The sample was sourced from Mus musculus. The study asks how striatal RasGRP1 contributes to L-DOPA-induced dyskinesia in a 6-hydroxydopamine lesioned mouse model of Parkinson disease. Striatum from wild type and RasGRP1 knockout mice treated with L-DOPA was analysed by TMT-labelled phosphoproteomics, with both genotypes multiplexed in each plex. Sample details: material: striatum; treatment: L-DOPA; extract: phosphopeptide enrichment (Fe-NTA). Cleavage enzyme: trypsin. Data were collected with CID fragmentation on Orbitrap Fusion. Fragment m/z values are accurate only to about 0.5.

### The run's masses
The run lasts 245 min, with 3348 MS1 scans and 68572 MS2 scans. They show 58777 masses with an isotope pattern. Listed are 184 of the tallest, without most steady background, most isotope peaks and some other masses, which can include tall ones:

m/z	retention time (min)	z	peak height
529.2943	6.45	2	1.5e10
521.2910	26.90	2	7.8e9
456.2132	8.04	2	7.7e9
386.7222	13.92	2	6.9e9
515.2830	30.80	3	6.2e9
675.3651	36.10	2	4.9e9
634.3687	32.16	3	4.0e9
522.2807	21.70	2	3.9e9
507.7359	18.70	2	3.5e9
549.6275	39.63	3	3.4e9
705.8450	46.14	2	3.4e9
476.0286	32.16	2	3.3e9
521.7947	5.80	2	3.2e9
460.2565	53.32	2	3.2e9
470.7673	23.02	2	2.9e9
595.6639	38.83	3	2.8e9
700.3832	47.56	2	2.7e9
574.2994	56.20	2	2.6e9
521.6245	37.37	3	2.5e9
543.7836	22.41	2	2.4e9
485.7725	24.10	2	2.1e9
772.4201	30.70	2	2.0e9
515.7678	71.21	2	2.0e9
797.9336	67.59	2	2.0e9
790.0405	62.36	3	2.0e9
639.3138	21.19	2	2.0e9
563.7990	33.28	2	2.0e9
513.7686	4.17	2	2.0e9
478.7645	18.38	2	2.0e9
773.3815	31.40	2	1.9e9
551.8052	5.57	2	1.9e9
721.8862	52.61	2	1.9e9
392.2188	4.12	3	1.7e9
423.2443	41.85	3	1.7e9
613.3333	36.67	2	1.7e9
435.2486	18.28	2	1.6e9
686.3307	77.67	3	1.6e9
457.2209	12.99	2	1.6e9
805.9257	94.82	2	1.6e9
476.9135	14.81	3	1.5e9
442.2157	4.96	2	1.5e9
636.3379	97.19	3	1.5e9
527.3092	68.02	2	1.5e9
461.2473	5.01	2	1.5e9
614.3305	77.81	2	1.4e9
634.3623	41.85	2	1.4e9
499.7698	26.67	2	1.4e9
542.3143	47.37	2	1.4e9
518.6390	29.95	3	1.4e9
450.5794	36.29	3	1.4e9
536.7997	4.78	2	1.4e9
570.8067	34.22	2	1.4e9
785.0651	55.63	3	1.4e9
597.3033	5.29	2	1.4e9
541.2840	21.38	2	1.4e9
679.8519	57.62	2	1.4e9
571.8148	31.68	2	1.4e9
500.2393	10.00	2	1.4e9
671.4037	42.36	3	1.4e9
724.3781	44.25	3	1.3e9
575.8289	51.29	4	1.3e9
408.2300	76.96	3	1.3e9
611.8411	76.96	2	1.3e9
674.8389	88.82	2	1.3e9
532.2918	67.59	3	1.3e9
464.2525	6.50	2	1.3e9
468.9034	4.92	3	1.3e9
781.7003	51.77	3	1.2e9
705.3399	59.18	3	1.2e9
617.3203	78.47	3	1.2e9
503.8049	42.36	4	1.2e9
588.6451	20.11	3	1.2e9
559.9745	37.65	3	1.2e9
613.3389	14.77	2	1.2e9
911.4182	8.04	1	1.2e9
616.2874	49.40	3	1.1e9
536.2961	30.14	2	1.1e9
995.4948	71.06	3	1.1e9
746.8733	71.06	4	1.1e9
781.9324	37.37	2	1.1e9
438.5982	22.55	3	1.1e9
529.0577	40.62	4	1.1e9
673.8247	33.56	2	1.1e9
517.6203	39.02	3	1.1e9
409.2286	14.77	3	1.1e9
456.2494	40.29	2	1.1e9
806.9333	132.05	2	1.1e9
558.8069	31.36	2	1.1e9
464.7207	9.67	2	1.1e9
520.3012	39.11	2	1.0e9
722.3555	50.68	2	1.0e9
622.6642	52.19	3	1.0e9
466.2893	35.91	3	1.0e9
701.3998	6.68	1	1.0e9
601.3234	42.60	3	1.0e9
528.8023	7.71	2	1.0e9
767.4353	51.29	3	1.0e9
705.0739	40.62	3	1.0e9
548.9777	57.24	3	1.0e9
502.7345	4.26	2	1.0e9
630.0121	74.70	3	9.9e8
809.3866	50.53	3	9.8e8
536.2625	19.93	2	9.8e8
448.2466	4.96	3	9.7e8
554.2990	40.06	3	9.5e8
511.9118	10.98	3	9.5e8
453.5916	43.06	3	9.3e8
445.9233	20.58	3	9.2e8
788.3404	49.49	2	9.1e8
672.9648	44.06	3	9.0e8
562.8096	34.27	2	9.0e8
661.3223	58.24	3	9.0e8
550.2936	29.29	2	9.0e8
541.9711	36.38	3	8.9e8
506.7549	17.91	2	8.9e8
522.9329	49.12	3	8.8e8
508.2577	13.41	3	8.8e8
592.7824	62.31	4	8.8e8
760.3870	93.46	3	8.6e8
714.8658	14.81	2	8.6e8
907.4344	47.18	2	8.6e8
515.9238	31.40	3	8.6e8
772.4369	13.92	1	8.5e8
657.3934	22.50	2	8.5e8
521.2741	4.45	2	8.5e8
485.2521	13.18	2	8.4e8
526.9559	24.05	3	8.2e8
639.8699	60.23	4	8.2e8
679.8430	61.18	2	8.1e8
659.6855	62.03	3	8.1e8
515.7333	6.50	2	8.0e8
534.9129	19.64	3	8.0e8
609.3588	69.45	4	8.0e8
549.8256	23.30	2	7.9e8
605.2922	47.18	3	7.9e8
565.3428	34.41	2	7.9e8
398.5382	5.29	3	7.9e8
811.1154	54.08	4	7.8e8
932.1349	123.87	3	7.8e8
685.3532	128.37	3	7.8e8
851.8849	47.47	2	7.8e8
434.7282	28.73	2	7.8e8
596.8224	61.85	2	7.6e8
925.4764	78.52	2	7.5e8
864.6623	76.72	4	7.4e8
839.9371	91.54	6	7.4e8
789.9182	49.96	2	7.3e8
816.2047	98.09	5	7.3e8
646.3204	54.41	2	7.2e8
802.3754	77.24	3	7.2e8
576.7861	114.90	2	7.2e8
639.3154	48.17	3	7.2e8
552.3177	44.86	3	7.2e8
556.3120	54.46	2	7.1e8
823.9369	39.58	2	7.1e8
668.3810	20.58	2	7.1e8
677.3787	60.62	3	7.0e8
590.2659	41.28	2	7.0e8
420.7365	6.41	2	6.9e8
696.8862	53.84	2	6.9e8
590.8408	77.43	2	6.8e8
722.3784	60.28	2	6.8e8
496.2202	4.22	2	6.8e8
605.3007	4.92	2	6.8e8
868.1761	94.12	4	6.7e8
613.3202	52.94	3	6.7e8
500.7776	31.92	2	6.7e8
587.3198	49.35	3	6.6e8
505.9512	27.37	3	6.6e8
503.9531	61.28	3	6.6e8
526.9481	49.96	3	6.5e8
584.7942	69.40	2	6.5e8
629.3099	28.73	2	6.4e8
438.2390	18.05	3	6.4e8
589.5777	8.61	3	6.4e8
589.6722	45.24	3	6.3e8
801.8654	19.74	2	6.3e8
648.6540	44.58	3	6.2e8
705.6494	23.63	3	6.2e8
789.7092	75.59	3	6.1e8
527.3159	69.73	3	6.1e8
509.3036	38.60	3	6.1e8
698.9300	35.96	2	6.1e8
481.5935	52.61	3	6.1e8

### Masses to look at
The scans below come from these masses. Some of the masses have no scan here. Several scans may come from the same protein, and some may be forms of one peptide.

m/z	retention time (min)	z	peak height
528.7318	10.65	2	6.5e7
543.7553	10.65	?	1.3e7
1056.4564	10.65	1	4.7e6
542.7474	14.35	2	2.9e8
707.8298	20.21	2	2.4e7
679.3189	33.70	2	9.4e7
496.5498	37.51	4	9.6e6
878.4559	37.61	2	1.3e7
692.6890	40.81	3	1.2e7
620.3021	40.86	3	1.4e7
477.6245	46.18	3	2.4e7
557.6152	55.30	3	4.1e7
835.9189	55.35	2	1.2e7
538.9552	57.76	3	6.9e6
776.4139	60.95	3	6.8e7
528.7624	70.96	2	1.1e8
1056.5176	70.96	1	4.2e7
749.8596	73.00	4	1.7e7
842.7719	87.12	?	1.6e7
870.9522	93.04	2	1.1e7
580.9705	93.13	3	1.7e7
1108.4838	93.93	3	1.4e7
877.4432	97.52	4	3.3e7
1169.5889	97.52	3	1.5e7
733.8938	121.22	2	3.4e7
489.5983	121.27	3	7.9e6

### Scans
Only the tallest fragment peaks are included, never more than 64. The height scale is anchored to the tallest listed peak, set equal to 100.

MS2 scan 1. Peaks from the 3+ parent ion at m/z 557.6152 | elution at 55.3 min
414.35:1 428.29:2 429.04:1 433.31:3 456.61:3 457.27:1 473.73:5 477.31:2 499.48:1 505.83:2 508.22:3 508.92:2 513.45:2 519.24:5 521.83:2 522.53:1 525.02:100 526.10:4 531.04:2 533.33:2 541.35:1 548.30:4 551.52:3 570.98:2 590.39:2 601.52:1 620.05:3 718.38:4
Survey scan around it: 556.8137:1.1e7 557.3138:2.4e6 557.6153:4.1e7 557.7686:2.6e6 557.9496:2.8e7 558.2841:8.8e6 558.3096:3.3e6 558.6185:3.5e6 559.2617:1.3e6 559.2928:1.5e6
Interpretation: [TMT6plex]-QYS[Phospho]QHGLDGK[TMT6plex] (very likely, 95%); else [TMT6plex]-QY[Phospho]SQHGLDGK[TMT6plex] (long shot, 5%)
Annotation (best match): y(2) = 433.31; b(6)-H3PO4²⁺ = 456.61; b(7)-H3PO4²⁺ = 513.45; prec-H3PO4³⁺ = 525.02; y(3) = 548.30; b(8)-H3PO4²⁺ = 570.98; b(8)²⁺ = 620.05

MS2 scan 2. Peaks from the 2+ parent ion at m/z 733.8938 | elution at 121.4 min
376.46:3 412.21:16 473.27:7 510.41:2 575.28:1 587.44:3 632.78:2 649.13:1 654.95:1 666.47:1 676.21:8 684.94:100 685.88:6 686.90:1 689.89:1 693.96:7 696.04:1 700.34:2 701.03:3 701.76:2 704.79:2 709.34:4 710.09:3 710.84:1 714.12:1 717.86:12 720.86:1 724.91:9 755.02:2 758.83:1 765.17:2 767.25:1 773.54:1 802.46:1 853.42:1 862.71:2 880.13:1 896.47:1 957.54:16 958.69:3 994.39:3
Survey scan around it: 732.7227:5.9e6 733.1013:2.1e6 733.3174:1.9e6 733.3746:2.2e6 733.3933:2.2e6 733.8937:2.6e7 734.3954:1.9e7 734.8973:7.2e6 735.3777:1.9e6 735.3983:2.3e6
Interpretation: [TMT6plex]-LS[Phospho]PSWNPK[TMT6plex] (near certain, 99%)
Annotation: y(1) = 376.46; b(2)-H3PO4 = 412.21; y(2) = 473.27; b(2) = 510.41; y(3) = 587.44; b(4)-H2O = 676.21; prec-H3PO4²⁺ = 684.94; prec-H2O²⁺ = 724.91; b(6)-H3PO4 = 896.47; y(6) = 957.54; y(6) M+1 = 958.69; b(6) = 994.39

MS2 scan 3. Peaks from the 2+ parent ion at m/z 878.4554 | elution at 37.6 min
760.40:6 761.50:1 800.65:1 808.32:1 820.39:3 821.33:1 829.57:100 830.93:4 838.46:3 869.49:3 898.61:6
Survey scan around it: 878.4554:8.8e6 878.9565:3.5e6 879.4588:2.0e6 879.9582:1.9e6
Interpretation: [TMT6plex]-IK[TMT6plex]ES[Phospho]PSEQGSR (toss-up, 60%)
Annotation: y(7) = 760.40; y(7) M+1 = 761.50; prec-H2O²⁺ = 869.49; b(4)-H3PO4 = 898.61

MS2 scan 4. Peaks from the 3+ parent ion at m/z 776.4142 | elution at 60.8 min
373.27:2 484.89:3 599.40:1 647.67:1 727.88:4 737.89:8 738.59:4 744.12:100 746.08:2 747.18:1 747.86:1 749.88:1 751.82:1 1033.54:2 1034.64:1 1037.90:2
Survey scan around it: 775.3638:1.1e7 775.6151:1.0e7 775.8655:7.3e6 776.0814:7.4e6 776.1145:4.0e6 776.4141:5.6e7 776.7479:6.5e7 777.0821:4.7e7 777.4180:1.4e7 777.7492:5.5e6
Interpretation: no reliable match

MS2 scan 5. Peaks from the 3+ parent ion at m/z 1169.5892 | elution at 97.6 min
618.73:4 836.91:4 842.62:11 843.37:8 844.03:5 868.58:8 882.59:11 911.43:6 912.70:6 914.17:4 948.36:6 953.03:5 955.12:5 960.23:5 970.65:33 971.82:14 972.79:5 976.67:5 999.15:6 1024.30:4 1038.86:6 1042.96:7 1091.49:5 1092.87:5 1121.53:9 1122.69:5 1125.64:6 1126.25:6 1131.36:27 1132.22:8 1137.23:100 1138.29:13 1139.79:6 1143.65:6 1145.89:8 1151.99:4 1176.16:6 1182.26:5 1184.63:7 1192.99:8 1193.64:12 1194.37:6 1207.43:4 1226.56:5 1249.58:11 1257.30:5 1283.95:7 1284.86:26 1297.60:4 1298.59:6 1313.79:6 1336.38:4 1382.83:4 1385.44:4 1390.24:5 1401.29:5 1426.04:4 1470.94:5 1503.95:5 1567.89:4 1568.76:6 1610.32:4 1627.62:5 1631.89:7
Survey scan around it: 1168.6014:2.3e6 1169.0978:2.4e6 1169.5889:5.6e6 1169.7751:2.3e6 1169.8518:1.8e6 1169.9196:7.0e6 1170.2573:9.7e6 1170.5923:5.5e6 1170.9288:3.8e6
Interpretation: [TMT6plex]-ARPSQLPEQSSSAQQN[Deamidated]GSVSDIS[Phospho]PVQAAK[TMT6plex] (very likely, 85%)
Annotation: y(6) = 842.62; b(6) = 882.59; y(7)-H3PO4 = 911.43; b(16)²⁺ = 970.65; b(17)²⁺ = 999.15; prec-H3PO4³⁺ = 1137.23; y(9)-H3PO4 = 1139.79; b(21)²⁺ = 1192.99; y(10)-H3PO4 = 1226.56; b(22)²⁺ = 1249.58; y(13) = 1567.89; b(13) = 1568.76

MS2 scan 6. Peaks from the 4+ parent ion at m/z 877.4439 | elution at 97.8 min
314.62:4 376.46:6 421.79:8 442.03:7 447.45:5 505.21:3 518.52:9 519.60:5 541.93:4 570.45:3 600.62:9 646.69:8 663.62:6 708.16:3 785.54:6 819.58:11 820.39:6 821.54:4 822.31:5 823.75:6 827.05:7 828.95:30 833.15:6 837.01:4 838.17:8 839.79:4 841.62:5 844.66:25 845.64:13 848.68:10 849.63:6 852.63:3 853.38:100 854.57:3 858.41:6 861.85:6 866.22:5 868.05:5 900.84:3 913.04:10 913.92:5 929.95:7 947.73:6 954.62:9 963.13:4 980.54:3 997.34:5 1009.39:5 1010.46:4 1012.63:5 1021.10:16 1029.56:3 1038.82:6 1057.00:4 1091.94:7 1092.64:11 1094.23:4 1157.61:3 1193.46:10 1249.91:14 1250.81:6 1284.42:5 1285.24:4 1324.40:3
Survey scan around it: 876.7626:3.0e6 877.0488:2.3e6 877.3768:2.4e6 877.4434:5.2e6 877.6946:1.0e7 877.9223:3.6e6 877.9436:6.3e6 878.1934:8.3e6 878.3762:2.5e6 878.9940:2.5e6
Interpretation: [TMT6plex]-ARPSQLPEQSSSAQQN[Deamidated]GSVS[Phospho]DISPVQAAK[TMT6plex] (toss-up, 55%); else [TMT6plex]-ARPSQLPEQSSSAQQNGSVSDIS[Phospho]PVQAAK[TMT6plex] with an M+1 precursor (long shot, 15%); else [TMT6plex]-ARPSQ[Deamidated]LPEQSSSAQQNGSVS[Phospho]DISPVQAAK[TMT6plex] (long shot, 5%)
Annotation (best match): y(1) = 376.46; y(6)²⁺ = 421.79; y(2) = 447.45; y(3) = 518.52; y(4) = 646.69; prec-H3PO4⁴⁺ = 853.38; b(15)²⁺ = 913.04; y(7) = 929.95; b(23)-H3PO4²⁺ = 1284.42

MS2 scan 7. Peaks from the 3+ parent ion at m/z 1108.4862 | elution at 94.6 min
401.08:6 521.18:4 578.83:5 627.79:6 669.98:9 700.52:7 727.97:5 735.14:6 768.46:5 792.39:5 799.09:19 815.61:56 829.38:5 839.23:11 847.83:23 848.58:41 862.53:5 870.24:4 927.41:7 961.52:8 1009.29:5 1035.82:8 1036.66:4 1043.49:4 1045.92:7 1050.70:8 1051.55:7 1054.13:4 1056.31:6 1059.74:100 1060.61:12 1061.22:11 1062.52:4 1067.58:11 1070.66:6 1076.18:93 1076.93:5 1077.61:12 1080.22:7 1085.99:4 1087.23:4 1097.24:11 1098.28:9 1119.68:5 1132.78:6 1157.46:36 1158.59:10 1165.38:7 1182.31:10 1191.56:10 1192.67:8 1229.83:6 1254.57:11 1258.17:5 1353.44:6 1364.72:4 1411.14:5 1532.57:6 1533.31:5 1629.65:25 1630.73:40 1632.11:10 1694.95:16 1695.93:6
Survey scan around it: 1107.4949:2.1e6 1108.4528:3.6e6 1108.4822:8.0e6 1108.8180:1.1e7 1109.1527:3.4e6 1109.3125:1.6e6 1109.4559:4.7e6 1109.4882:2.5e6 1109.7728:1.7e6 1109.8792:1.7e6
Interpretation: [TMT6plex]-TSRGS[Phospho]EPDDAQLQPPEDDDVNEDTVER (toss-up, 45%); else [TMT6plex]-TS[Phospho]RGSEPDDAQLQPPEDDDVNEDTVER (toss-up, 40%); else [TMT6plex]-T[Phospho]SRGSEPDDAQLQPPEDDDVNEDTVER (long shot, 10%)
Annotation (best match): b(8)-H3PO4²⁺ = 521.18; b(9)-H3PO4²⁺ = 578.83; b(9)²⁺ = 627.79; b(5)-H3PO4 = 700.52; b(12)-H3PO4²⁺ = 735.14; b(13)-H3PO4²⁺ = 799.09; y(14)²⁺ = 815.61; b(6)-H3PO4 = 829.38; b(13)-H2O²⁺ or b(13)-NH3²⁺ = 839.23; b(13)²⁺ or b(14)-H3PO4²⁺ = 847.83; y(7) = 862.53; b(6) = 927.41; y(8) = 961.52; prec-H3PO4³⁺ = 1076.18; b(19)²⁺ = 1182.31; y(10) = 1191.56; y(10) M+1 = 1192.67; b(9) = 1254.57; y(13) = 1532.57; y(14) = 1629.65; b(13) = 1694.95; b(13) M+1 = 1695.93

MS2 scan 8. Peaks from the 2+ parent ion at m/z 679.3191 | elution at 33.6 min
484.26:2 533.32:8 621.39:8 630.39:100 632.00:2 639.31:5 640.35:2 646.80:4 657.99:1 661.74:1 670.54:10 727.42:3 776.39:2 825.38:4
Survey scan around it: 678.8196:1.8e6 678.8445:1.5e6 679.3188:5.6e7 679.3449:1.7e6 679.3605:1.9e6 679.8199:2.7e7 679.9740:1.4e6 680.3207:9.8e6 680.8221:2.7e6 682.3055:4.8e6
Interpretation: [TMT6plex]-ANS[Phospho]QDSLASR (toss-up, 60%)
Annotation: b(3)-H3PO4 = 484.26; y(5) = 533.32; prec-H3PO4²⁺ = 630.39; prec-H2O²⁺ = 670.54; b(5)-H3PO4 = 727.42; y(7) = 776.39; b(5) = 825.38

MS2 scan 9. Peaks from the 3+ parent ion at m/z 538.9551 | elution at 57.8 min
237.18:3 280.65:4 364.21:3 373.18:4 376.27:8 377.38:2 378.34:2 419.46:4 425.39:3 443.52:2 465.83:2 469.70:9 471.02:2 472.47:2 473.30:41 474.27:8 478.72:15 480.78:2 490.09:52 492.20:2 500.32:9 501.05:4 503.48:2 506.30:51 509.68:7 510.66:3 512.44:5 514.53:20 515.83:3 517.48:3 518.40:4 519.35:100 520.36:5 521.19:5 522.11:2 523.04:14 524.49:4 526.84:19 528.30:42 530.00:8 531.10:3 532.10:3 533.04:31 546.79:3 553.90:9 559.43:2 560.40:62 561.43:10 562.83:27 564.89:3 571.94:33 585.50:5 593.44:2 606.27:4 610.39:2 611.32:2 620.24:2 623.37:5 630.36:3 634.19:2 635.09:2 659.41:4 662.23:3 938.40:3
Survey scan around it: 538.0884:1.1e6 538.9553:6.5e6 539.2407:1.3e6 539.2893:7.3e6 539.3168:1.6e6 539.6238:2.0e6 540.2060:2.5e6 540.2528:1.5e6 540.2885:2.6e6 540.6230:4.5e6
Interpretation: [TMT6plex]-SGTGAT[Phospho]ATVSPK[TMT6plex] (likely, 70%); else [TMT6plex]-SGT[Phospho]GATATVSPK[TMT6plex] (long shot, 10%); else [TMT6plex]-S[Phospho]GTGATATVSPK[TMT6plex] (long shot, 10%); else [TMT6plex]-SGTGATAT[Phospho]VSPK[TMT6plex] (long shot, 10%)
Annotation (best match): y(1) = 376.27; y(1) M+1 = 377.38; b(8)-H2O²⁺ = 469.70; y(2) = 473.30; y(2) M+1 = 474.27; b(8)²⁺ = 478.72; prec-H3PO4³⁺ = 506.30; b(9)-H2O²⁺ = 519.35; b(10)-H3PO4²⁺ = 523.04; b(9)²⁺ = 528.30; prec-H2O³⁺ = 533.04; y(3) = 560.40; y(3) M+1 = 561.43; b(10)-H2O²⁺ = 562.83; b(10)²⁺ = 571.94; y(4) = 659.41

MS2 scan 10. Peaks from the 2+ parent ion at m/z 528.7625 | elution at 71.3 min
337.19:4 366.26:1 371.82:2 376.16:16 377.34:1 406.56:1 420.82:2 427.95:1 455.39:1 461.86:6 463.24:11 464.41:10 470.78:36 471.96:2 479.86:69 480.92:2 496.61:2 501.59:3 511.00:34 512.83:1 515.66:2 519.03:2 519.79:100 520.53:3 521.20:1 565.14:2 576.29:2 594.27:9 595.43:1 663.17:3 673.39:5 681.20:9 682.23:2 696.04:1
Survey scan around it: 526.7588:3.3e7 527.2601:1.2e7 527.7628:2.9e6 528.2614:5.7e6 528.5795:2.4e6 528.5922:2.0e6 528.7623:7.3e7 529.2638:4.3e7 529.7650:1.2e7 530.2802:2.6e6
Interpretation: [Acetyl]-SSS[Phospho]PLSK[TMT6plex] (near certain, 98%)
Annotation: y(4)²⁺ = 337.19; y(1) = 376.16; y(1) M+1 = 377.34; y(2) = 463.24; prec-H3PO4²⁺ = 479.86; prec-H2O²⁺ = 519.79; b(5) = 594.27; b(5) M+1 = 595.43; b(6)-H2O = 663.17; y(4) = 673.39; b(6) = 681.20; b(6) M+1 = 682.23

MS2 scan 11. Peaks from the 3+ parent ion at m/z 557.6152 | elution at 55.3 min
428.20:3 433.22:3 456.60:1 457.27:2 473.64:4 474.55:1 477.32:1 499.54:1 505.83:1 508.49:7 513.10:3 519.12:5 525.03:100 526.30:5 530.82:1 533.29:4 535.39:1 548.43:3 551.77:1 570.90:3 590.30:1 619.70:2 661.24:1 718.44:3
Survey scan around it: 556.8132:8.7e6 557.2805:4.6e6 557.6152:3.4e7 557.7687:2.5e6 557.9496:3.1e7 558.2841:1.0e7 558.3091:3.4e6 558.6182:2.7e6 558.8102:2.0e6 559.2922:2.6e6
Interpretation: [TMT6plex]-QYS[Phospho]QHGLDGK[TMT6plex] (very likely, 95%)
Annotation: y(2) = 433.22; b(7)-H3PO4²⁺ = 513.10; prec-H3PO4³⁺ = 525.03; y(3) = 548.43; b(8)-H3PO4²⁺ = 570.90

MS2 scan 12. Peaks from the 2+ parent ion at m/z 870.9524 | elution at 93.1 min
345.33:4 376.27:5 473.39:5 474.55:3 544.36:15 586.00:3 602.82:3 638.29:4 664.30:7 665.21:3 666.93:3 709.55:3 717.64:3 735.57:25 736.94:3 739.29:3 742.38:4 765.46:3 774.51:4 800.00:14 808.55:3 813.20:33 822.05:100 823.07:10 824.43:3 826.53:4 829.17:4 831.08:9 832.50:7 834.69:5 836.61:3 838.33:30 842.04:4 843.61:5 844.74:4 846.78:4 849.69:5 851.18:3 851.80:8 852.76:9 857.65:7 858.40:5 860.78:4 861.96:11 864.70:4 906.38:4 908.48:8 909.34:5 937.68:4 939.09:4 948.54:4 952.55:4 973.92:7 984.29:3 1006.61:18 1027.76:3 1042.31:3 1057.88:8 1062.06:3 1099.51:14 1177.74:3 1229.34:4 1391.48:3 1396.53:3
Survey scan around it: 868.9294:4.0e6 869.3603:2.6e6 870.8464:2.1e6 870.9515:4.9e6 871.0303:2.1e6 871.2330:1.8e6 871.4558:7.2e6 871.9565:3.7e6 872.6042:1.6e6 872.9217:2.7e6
Interpretation: [TMT6plex]-DFATAPPTS[Phospho]PAK[TMT6plex] (very likely, 90%); else [TMT6plex]-DFATAPPT[Phospho]SPAK[TMT6plex] (long shot, 10%)
Annotation (best match): b(1) = 345.33; y(1) = 376.27; y(3) = 544.36; b(4) = 664.30; b(4) M+1 = 665.21; b(5) = 735.57; prec-H3PO4²⁺ = 822.05; b(6) = 832.50; prec-H2O²⁺ = 861.96; y(7)-H3PO4 = 908.48; y(7) = 1006.61; b(9)-H3PO4 = 1099.51

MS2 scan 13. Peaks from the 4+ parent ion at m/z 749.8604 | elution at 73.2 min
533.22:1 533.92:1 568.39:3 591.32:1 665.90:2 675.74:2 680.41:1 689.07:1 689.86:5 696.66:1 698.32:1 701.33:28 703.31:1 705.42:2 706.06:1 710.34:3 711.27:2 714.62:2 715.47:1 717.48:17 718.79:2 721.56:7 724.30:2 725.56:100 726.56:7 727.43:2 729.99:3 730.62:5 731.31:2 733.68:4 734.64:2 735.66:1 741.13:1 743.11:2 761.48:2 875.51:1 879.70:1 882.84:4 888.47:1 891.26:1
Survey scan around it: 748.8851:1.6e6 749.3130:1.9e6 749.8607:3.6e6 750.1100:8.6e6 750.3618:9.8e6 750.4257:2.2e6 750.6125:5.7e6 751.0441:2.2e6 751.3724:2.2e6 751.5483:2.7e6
Interpretation: unidentified

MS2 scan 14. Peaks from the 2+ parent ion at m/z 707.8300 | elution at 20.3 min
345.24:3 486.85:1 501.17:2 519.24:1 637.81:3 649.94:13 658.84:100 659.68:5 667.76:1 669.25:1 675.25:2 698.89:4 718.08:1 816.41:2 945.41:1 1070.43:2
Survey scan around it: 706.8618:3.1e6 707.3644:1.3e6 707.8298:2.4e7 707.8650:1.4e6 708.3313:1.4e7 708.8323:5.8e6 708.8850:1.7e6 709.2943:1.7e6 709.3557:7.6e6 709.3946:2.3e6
Interpretation: [TMT6plex]-DSLRDES[Phospho]QR (likely, 80%); else [TMT6plex]-DS[Phospho]LRDESQR (long shot, 10%)
Annotation (best match): b(1) = 345.24; y(4)-H3PO4 = 501.17; prec-H3PO4²⁺ = 658.84; prec-H2O²⁺ = 698.89; b(5) = 816.41; b(6) = 945.41

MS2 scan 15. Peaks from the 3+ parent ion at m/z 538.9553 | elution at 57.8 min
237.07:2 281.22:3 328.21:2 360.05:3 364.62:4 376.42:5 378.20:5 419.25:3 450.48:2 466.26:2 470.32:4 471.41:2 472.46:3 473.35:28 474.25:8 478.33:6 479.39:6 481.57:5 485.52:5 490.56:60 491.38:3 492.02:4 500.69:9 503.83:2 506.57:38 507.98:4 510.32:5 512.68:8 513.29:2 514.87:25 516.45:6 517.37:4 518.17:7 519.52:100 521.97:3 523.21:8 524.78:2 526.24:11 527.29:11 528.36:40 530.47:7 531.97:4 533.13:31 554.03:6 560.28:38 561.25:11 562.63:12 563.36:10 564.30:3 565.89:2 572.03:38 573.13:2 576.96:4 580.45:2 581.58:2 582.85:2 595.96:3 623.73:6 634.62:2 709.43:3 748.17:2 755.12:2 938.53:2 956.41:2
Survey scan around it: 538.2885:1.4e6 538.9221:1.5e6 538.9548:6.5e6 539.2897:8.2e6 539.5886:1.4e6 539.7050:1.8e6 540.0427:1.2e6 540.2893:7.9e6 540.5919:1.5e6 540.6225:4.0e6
Interpretation: [TMT6plex]-SGTGAT[Phospho]ATVSPK[TMT6plex] (likely, 70%); else [TMT6plex]-SGTGATAT[Phospho]VSPK[TMT6plex] (long shot, 25%)
Annotation (best match): y(1) = 376.42; y(2) = 473.35; y(2) M+1 = 474.25; prec-H3PO4³⁺ = 506.57; b(9)-H2O²⁺ = 519.52; y(9)-H3PO4²⁺ = 521.97; b(10)-H3PO4²⁺ = 523.21; b(9)²⁺ = 528.36; prec-H2O³⁺ = 533.13; y(3) = 560.28; y(3) M+1 = 561.25; b(10)-H2O²⁺ or y(9)-NH3²⁺ = 562.63; b(10)²⁺ = 572.03; b(8) = 956.41

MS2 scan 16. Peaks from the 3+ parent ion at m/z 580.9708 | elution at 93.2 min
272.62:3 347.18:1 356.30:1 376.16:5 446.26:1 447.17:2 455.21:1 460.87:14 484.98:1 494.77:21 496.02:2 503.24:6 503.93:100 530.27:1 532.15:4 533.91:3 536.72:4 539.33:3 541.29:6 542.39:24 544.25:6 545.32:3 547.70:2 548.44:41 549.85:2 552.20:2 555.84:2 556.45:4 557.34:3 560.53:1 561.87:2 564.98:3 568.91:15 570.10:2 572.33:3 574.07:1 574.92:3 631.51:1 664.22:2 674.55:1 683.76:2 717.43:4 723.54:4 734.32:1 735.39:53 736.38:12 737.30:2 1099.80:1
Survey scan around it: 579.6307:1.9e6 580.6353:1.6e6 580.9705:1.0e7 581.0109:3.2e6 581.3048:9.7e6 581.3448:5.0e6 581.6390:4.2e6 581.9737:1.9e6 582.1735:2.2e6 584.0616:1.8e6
The same neutral mass as scan 12, in a different charge state and at about the same time. Recurring here: scan 12's b(5), y(1) and y(3).
Interpretation: [TMT6plex]-DFATAPPTS[Phospho]PAK[TMT6plex] (likely, 70%); else [TMT6plex]-DFATAPPT[Phospho]SPAK[TMT6plex] (long shot, 25%)
Annotation (best match): y(3)²⁺ = 272.62; y(1) = 376.16; y(7)-H2O²⁺ = 494.77; y(7)²⁺ = 503.93; y(8)²⁺ = 539.33; y(3) = 544.25; y(3) M+1 = 545.32; prec-H3PO4³⁺ = 548.44; prec-H2O³⁺ = 574.92; b(5)-H2O = 717.43; b(5) = 735.39; b(5) M+1 = 736.38

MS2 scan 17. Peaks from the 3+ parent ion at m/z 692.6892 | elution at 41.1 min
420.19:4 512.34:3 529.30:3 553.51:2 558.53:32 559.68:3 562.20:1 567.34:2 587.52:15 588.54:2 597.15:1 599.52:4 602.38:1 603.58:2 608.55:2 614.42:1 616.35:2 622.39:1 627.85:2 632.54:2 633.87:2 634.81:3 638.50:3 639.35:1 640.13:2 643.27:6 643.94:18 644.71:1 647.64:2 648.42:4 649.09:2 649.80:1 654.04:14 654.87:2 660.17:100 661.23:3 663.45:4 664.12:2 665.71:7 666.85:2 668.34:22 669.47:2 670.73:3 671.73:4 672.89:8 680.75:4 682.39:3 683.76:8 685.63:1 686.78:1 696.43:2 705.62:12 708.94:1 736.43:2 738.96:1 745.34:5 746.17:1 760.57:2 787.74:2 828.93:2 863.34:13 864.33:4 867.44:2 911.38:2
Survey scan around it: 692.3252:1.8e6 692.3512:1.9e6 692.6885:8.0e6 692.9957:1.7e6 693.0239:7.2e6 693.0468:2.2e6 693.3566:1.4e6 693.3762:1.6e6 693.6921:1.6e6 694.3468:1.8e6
Interpretation: [TMT6plex]-K[TMT6plex]PPPPAS[Phospho]PGSSDSSAR (very likely, 90%)
Annotation: y(4) = 420.19; b(7)-H3PO4²⁺ = 558.53; b(1) = 587.52; b(1) M+1 = 588.54; prec-H3PO4³⁺ = 660.17; y(15)²⁺ = 745.34; b(12)²⁺ = 828.93; y(9) = 863.34; y(9) M+1 = 864.33

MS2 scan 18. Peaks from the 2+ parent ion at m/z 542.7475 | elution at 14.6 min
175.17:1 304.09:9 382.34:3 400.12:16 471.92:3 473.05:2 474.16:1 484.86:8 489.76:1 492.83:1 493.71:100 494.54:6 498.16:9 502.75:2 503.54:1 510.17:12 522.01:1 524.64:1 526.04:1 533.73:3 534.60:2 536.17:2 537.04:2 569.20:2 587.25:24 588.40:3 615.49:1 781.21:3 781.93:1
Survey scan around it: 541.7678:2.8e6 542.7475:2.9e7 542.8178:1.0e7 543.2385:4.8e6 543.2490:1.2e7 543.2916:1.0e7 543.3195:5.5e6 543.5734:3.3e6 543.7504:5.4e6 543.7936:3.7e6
Interpretation: [TMT6plex]-TS[Phospho]PGEER (toss-up, 50%)
Annotation: y(2) = 304.09; b(2)-H3PO4 = 400.12; prec-H3PO4²⁺ = 493.71; b(2) = 498.16; prec-H2O²⁺ = 533.73; y(5)-H2O = 569.20; y(5) = 587.25; y(5) M+1 = 588.40; b(5) = 781.21

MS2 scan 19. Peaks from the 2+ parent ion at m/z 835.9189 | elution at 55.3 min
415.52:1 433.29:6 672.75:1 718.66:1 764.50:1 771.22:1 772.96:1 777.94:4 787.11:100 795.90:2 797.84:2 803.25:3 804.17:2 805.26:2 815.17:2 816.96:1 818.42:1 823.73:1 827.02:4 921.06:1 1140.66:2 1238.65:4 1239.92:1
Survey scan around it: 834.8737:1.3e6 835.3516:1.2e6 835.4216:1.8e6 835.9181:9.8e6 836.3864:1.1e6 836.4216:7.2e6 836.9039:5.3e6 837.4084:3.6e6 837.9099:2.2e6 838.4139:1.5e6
Interpretation: [TMT6plex]-QYS[Phospho]QHGLDGK[TMT6plex] (toss-up, 50%); else [TMT6plex]-QY[Phospho]SQHGLDGK[TMT6plex] (long shot, 10%)
Annotation (best match): y(2) = 433.29; prec-H3PO4²⁺ = 787.11; prec-H2O²⁺ = 827.02; b(8)-H3PO4 = 1140.66; b(8) = 1238.65

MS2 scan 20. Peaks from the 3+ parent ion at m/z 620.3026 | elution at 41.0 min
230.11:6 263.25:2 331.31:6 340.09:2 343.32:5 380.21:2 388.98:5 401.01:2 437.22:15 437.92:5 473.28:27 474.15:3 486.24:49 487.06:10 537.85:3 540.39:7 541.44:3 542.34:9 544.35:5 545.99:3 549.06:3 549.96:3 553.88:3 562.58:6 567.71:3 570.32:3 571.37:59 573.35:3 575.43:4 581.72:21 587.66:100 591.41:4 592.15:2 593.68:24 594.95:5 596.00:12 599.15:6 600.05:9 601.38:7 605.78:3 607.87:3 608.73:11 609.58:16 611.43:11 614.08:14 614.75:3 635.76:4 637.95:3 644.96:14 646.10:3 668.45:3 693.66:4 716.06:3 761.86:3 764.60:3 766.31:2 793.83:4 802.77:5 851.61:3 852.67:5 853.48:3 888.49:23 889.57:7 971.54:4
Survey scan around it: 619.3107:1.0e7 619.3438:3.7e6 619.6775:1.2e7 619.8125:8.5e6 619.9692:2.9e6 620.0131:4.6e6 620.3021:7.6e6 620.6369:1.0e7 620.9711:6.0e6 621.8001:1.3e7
Interpretation: [TMT6plex]-TPGNC[Carbamidomethyl]EPPHS[Phospho]PK[TMT6plex] (near certain, 99%)
Annotation: b(1) = 331.31; y(6)-H3PO4²⁺ = 437.22; y(2) = 473.28; y(2) M+1 = 474.15; y(6)²⁺ = 486.24; a(4) = 571.37; y(8)-H3PO4²⁺ = 581.72; prec-H3PO4³⁺ = 587.66; b(10)-H3PO4²⁺ = 644.96; b(6) = 888.49; b(6) M+1 = 889.57; y(6) = 971.54

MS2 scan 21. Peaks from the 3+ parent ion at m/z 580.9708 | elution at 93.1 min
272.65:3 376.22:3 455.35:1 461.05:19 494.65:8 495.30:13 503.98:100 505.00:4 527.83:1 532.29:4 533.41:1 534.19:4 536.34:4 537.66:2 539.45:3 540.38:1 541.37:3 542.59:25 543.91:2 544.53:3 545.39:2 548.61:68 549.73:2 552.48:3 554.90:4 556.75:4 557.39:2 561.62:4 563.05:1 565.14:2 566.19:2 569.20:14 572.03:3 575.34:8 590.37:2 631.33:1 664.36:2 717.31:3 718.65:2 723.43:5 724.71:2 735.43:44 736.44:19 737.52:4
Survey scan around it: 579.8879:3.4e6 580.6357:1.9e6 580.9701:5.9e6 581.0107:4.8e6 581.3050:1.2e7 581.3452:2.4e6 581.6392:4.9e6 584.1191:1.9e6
Same neutral mass as scan 12, in a different charge state and at about the same time. Shared peaks include that scan's b(5), y(1) and y(3).
Interpretation: [TMT6plex]-DFATAPPTS[Phospho]PAK[TMT6plex] (likely, 65%); else [TMT6plex]-DFATAPPT[Phospho]SPAK[TMT6plex] (long shot, 30%)
Annotation (best match): y(1) = 376.22; y(7)-H2O²⁺ = 494.65; y(7)²⁺ = 503.98; y(8)²⁺ = 539.45; y(3) = 544.53; prec-H3PO4³⁺ = 548.61; b(5)-H2O = 717.31; b(5) = 735.43; b(5) M+1 = 736.44

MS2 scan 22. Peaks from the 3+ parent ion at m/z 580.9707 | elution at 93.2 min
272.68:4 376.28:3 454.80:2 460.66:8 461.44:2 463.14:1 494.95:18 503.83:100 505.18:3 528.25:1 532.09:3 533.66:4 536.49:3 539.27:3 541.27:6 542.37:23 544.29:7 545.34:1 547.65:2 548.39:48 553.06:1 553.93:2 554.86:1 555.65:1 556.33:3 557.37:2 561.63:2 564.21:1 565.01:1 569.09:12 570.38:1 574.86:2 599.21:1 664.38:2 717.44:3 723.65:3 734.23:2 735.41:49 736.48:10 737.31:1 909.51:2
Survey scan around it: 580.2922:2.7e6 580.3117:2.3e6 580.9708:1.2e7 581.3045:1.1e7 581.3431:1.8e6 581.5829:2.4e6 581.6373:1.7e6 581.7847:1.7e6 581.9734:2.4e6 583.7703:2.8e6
Same neutral mass as scan 12, in a different charge state and at about the same time. The peaks in common include that scan's b(5), y(1) and y(3).
Interpretation: [TMT6plex]-DFATAPPTS[Phospho]PAK[TMT6plex] (likely, 80%); else [TMT6plex]-DFATAPPT[Phospho]SPAK[TMT6plex] (long shot, 20%)
Annotation (best match): y(3)²⁺ = 272.68; y(1) = 376.28; y(7)-H3PO4²⁺ = 454.80; y(7)-H2O²⁺ = 494.95; y(7)²⁺ = 503.83; y(8)²⁺ = 539.27; y(3) = 544.29; y(3) M+1 = 545.34; prec-H3PO4³⁺ = 548.39; b(5)-H2O = 717.44; b(5) = 735.41; b(5) M+1 = 736.48

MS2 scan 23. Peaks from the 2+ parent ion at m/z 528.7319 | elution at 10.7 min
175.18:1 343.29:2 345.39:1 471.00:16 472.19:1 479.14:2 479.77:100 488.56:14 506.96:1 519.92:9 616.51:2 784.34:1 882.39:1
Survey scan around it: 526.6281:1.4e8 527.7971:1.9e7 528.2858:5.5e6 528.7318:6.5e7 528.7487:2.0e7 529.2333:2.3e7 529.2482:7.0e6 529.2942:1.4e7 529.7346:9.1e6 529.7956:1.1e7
Interpretation: [TMT6plex]-DGS[Phospho]PTDR (near certain, 98%)
Annotation: y(1) = 175.18; b(1) = 345.39; prec-H3PO4²⁺ = 479.77; y(4) = 488.56; prec-H2O²⁺ = 519.92; b(6)-H3PO4 = 784.34; b(6) = 882.39

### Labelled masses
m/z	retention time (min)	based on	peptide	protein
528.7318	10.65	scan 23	[TMT6plex]-DGS[Phospho]PTDR	Rell2
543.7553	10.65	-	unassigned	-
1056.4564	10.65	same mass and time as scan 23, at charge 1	[TMT6plex]-DGS[Phospho]PTDR	Rell2
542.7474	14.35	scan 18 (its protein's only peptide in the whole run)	[TMT6plex]-TS[Phospho]PGEER (only a guess)	Sptb, if the peptide is right (rests on one peptide)
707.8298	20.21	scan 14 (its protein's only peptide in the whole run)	[TMT6plex]-DSLRDES[Phospho]QR (site uncertain)	Ccdc43 (rests on one peptide)
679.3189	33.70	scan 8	[TMT6plex]-ANS[Phospho]QDSLASR (uncertain)	Map1s, if the peptide is right
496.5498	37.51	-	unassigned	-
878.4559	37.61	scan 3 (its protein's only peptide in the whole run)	[TMT6plex]-IK[TMT6plex]ES[Phospho]PSEQGSR (uncertain)	Clmn, if the peptide is right (rests on one peptide)
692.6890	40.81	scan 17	[TMT6plex]-K[TMT6plex]PPPPAS[Phospho]PGSSDSSAR	Map1s
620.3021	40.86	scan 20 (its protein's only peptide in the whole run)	[TMT6plex]-TPGNC[Carbamidomethyl]EPPHS[Phospho]PK[TMT6plex]	Cobl (rests on one peptide)
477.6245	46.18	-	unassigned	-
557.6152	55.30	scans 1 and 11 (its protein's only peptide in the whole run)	[TMT6plex]-QYS[Phospho]QHGLDGK[TMT6plex]	Exoc7 (rests on one peptide)
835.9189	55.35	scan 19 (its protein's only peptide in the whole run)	[TMT6plex]-QYS[Phospho]QHGLDGK[TMT6plex] (only a guess)	Exoc7, if the peptide is right (rests on one peptide)
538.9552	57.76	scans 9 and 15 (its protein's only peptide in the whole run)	[TMT6plex]-SGTGAT[Phospho]ATVSPK[TMT6plex] (site uncertain)	Setd3 (rests on one peptide)
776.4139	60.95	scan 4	unassigned	-
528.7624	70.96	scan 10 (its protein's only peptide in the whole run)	[Acetyl]-SSS[Phospho]PLSK[TMT6plex]	Uba1 (rests on one peptide)
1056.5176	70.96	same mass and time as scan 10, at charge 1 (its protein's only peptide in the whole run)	[Acetyl]-SSS[Phospho]PLSK[TMT6plex]	Uba1 (rests on one peptide)
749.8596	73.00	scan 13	unassigned	-
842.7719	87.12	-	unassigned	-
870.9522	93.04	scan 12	[TMT6plex]-DFATAPPTS[Phospho]PAK[TMT6plex] (site uncertain)	Atg2b
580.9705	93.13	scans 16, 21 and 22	[TMT6plex]-DFATAPPTS[Phospho]PAK[TMT6plex] (site uncertain)	Atg2b
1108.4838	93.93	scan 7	[TMT6plex]-TSRGS[Phospho]EPDDAQLQPPEDDDVNEDTVER (site uncertain)	Rell2
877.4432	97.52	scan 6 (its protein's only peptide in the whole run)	[TMT6plex]-ARPSQLPEQSSSAQQN[Deamidated]GSVS[Phospho]DISPVQAAK[TMT6plex] (uncertain)	Kif2a (or a close relative), if the peptide is right (rests on one peptide)
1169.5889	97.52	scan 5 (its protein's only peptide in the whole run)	[TMT6plex]-ARPSQLPEQSSSAQQN[Deamidated]GSVSDIS[Phospho]PVQAAK[TMT6plex]	Kif2a (or a close relative) (rests on one peptide)
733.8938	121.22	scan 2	[TMT6plex]-LS[Phospho]PSWNPK[TMT6plex]	Atg2b
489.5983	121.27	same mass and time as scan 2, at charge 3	[TMT6plex]-LS[Phospho]PSWNPK[TMT6plex]	Atg2b

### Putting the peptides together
- Scans 2, 12, 16, 21 and 22: 2 peptides of Autophagy-related protein 2 homolog B (Atg2b, Q80XK6). These scans cover residues 254-261 and 1563-1574 of its 2075 residues.
- Scans 7 and 23: 2 peptides of RELT-like protein 2 (Rell2, Q8BRJ3). These scans cover residues 48-74 and 185-191 of its 303 residues.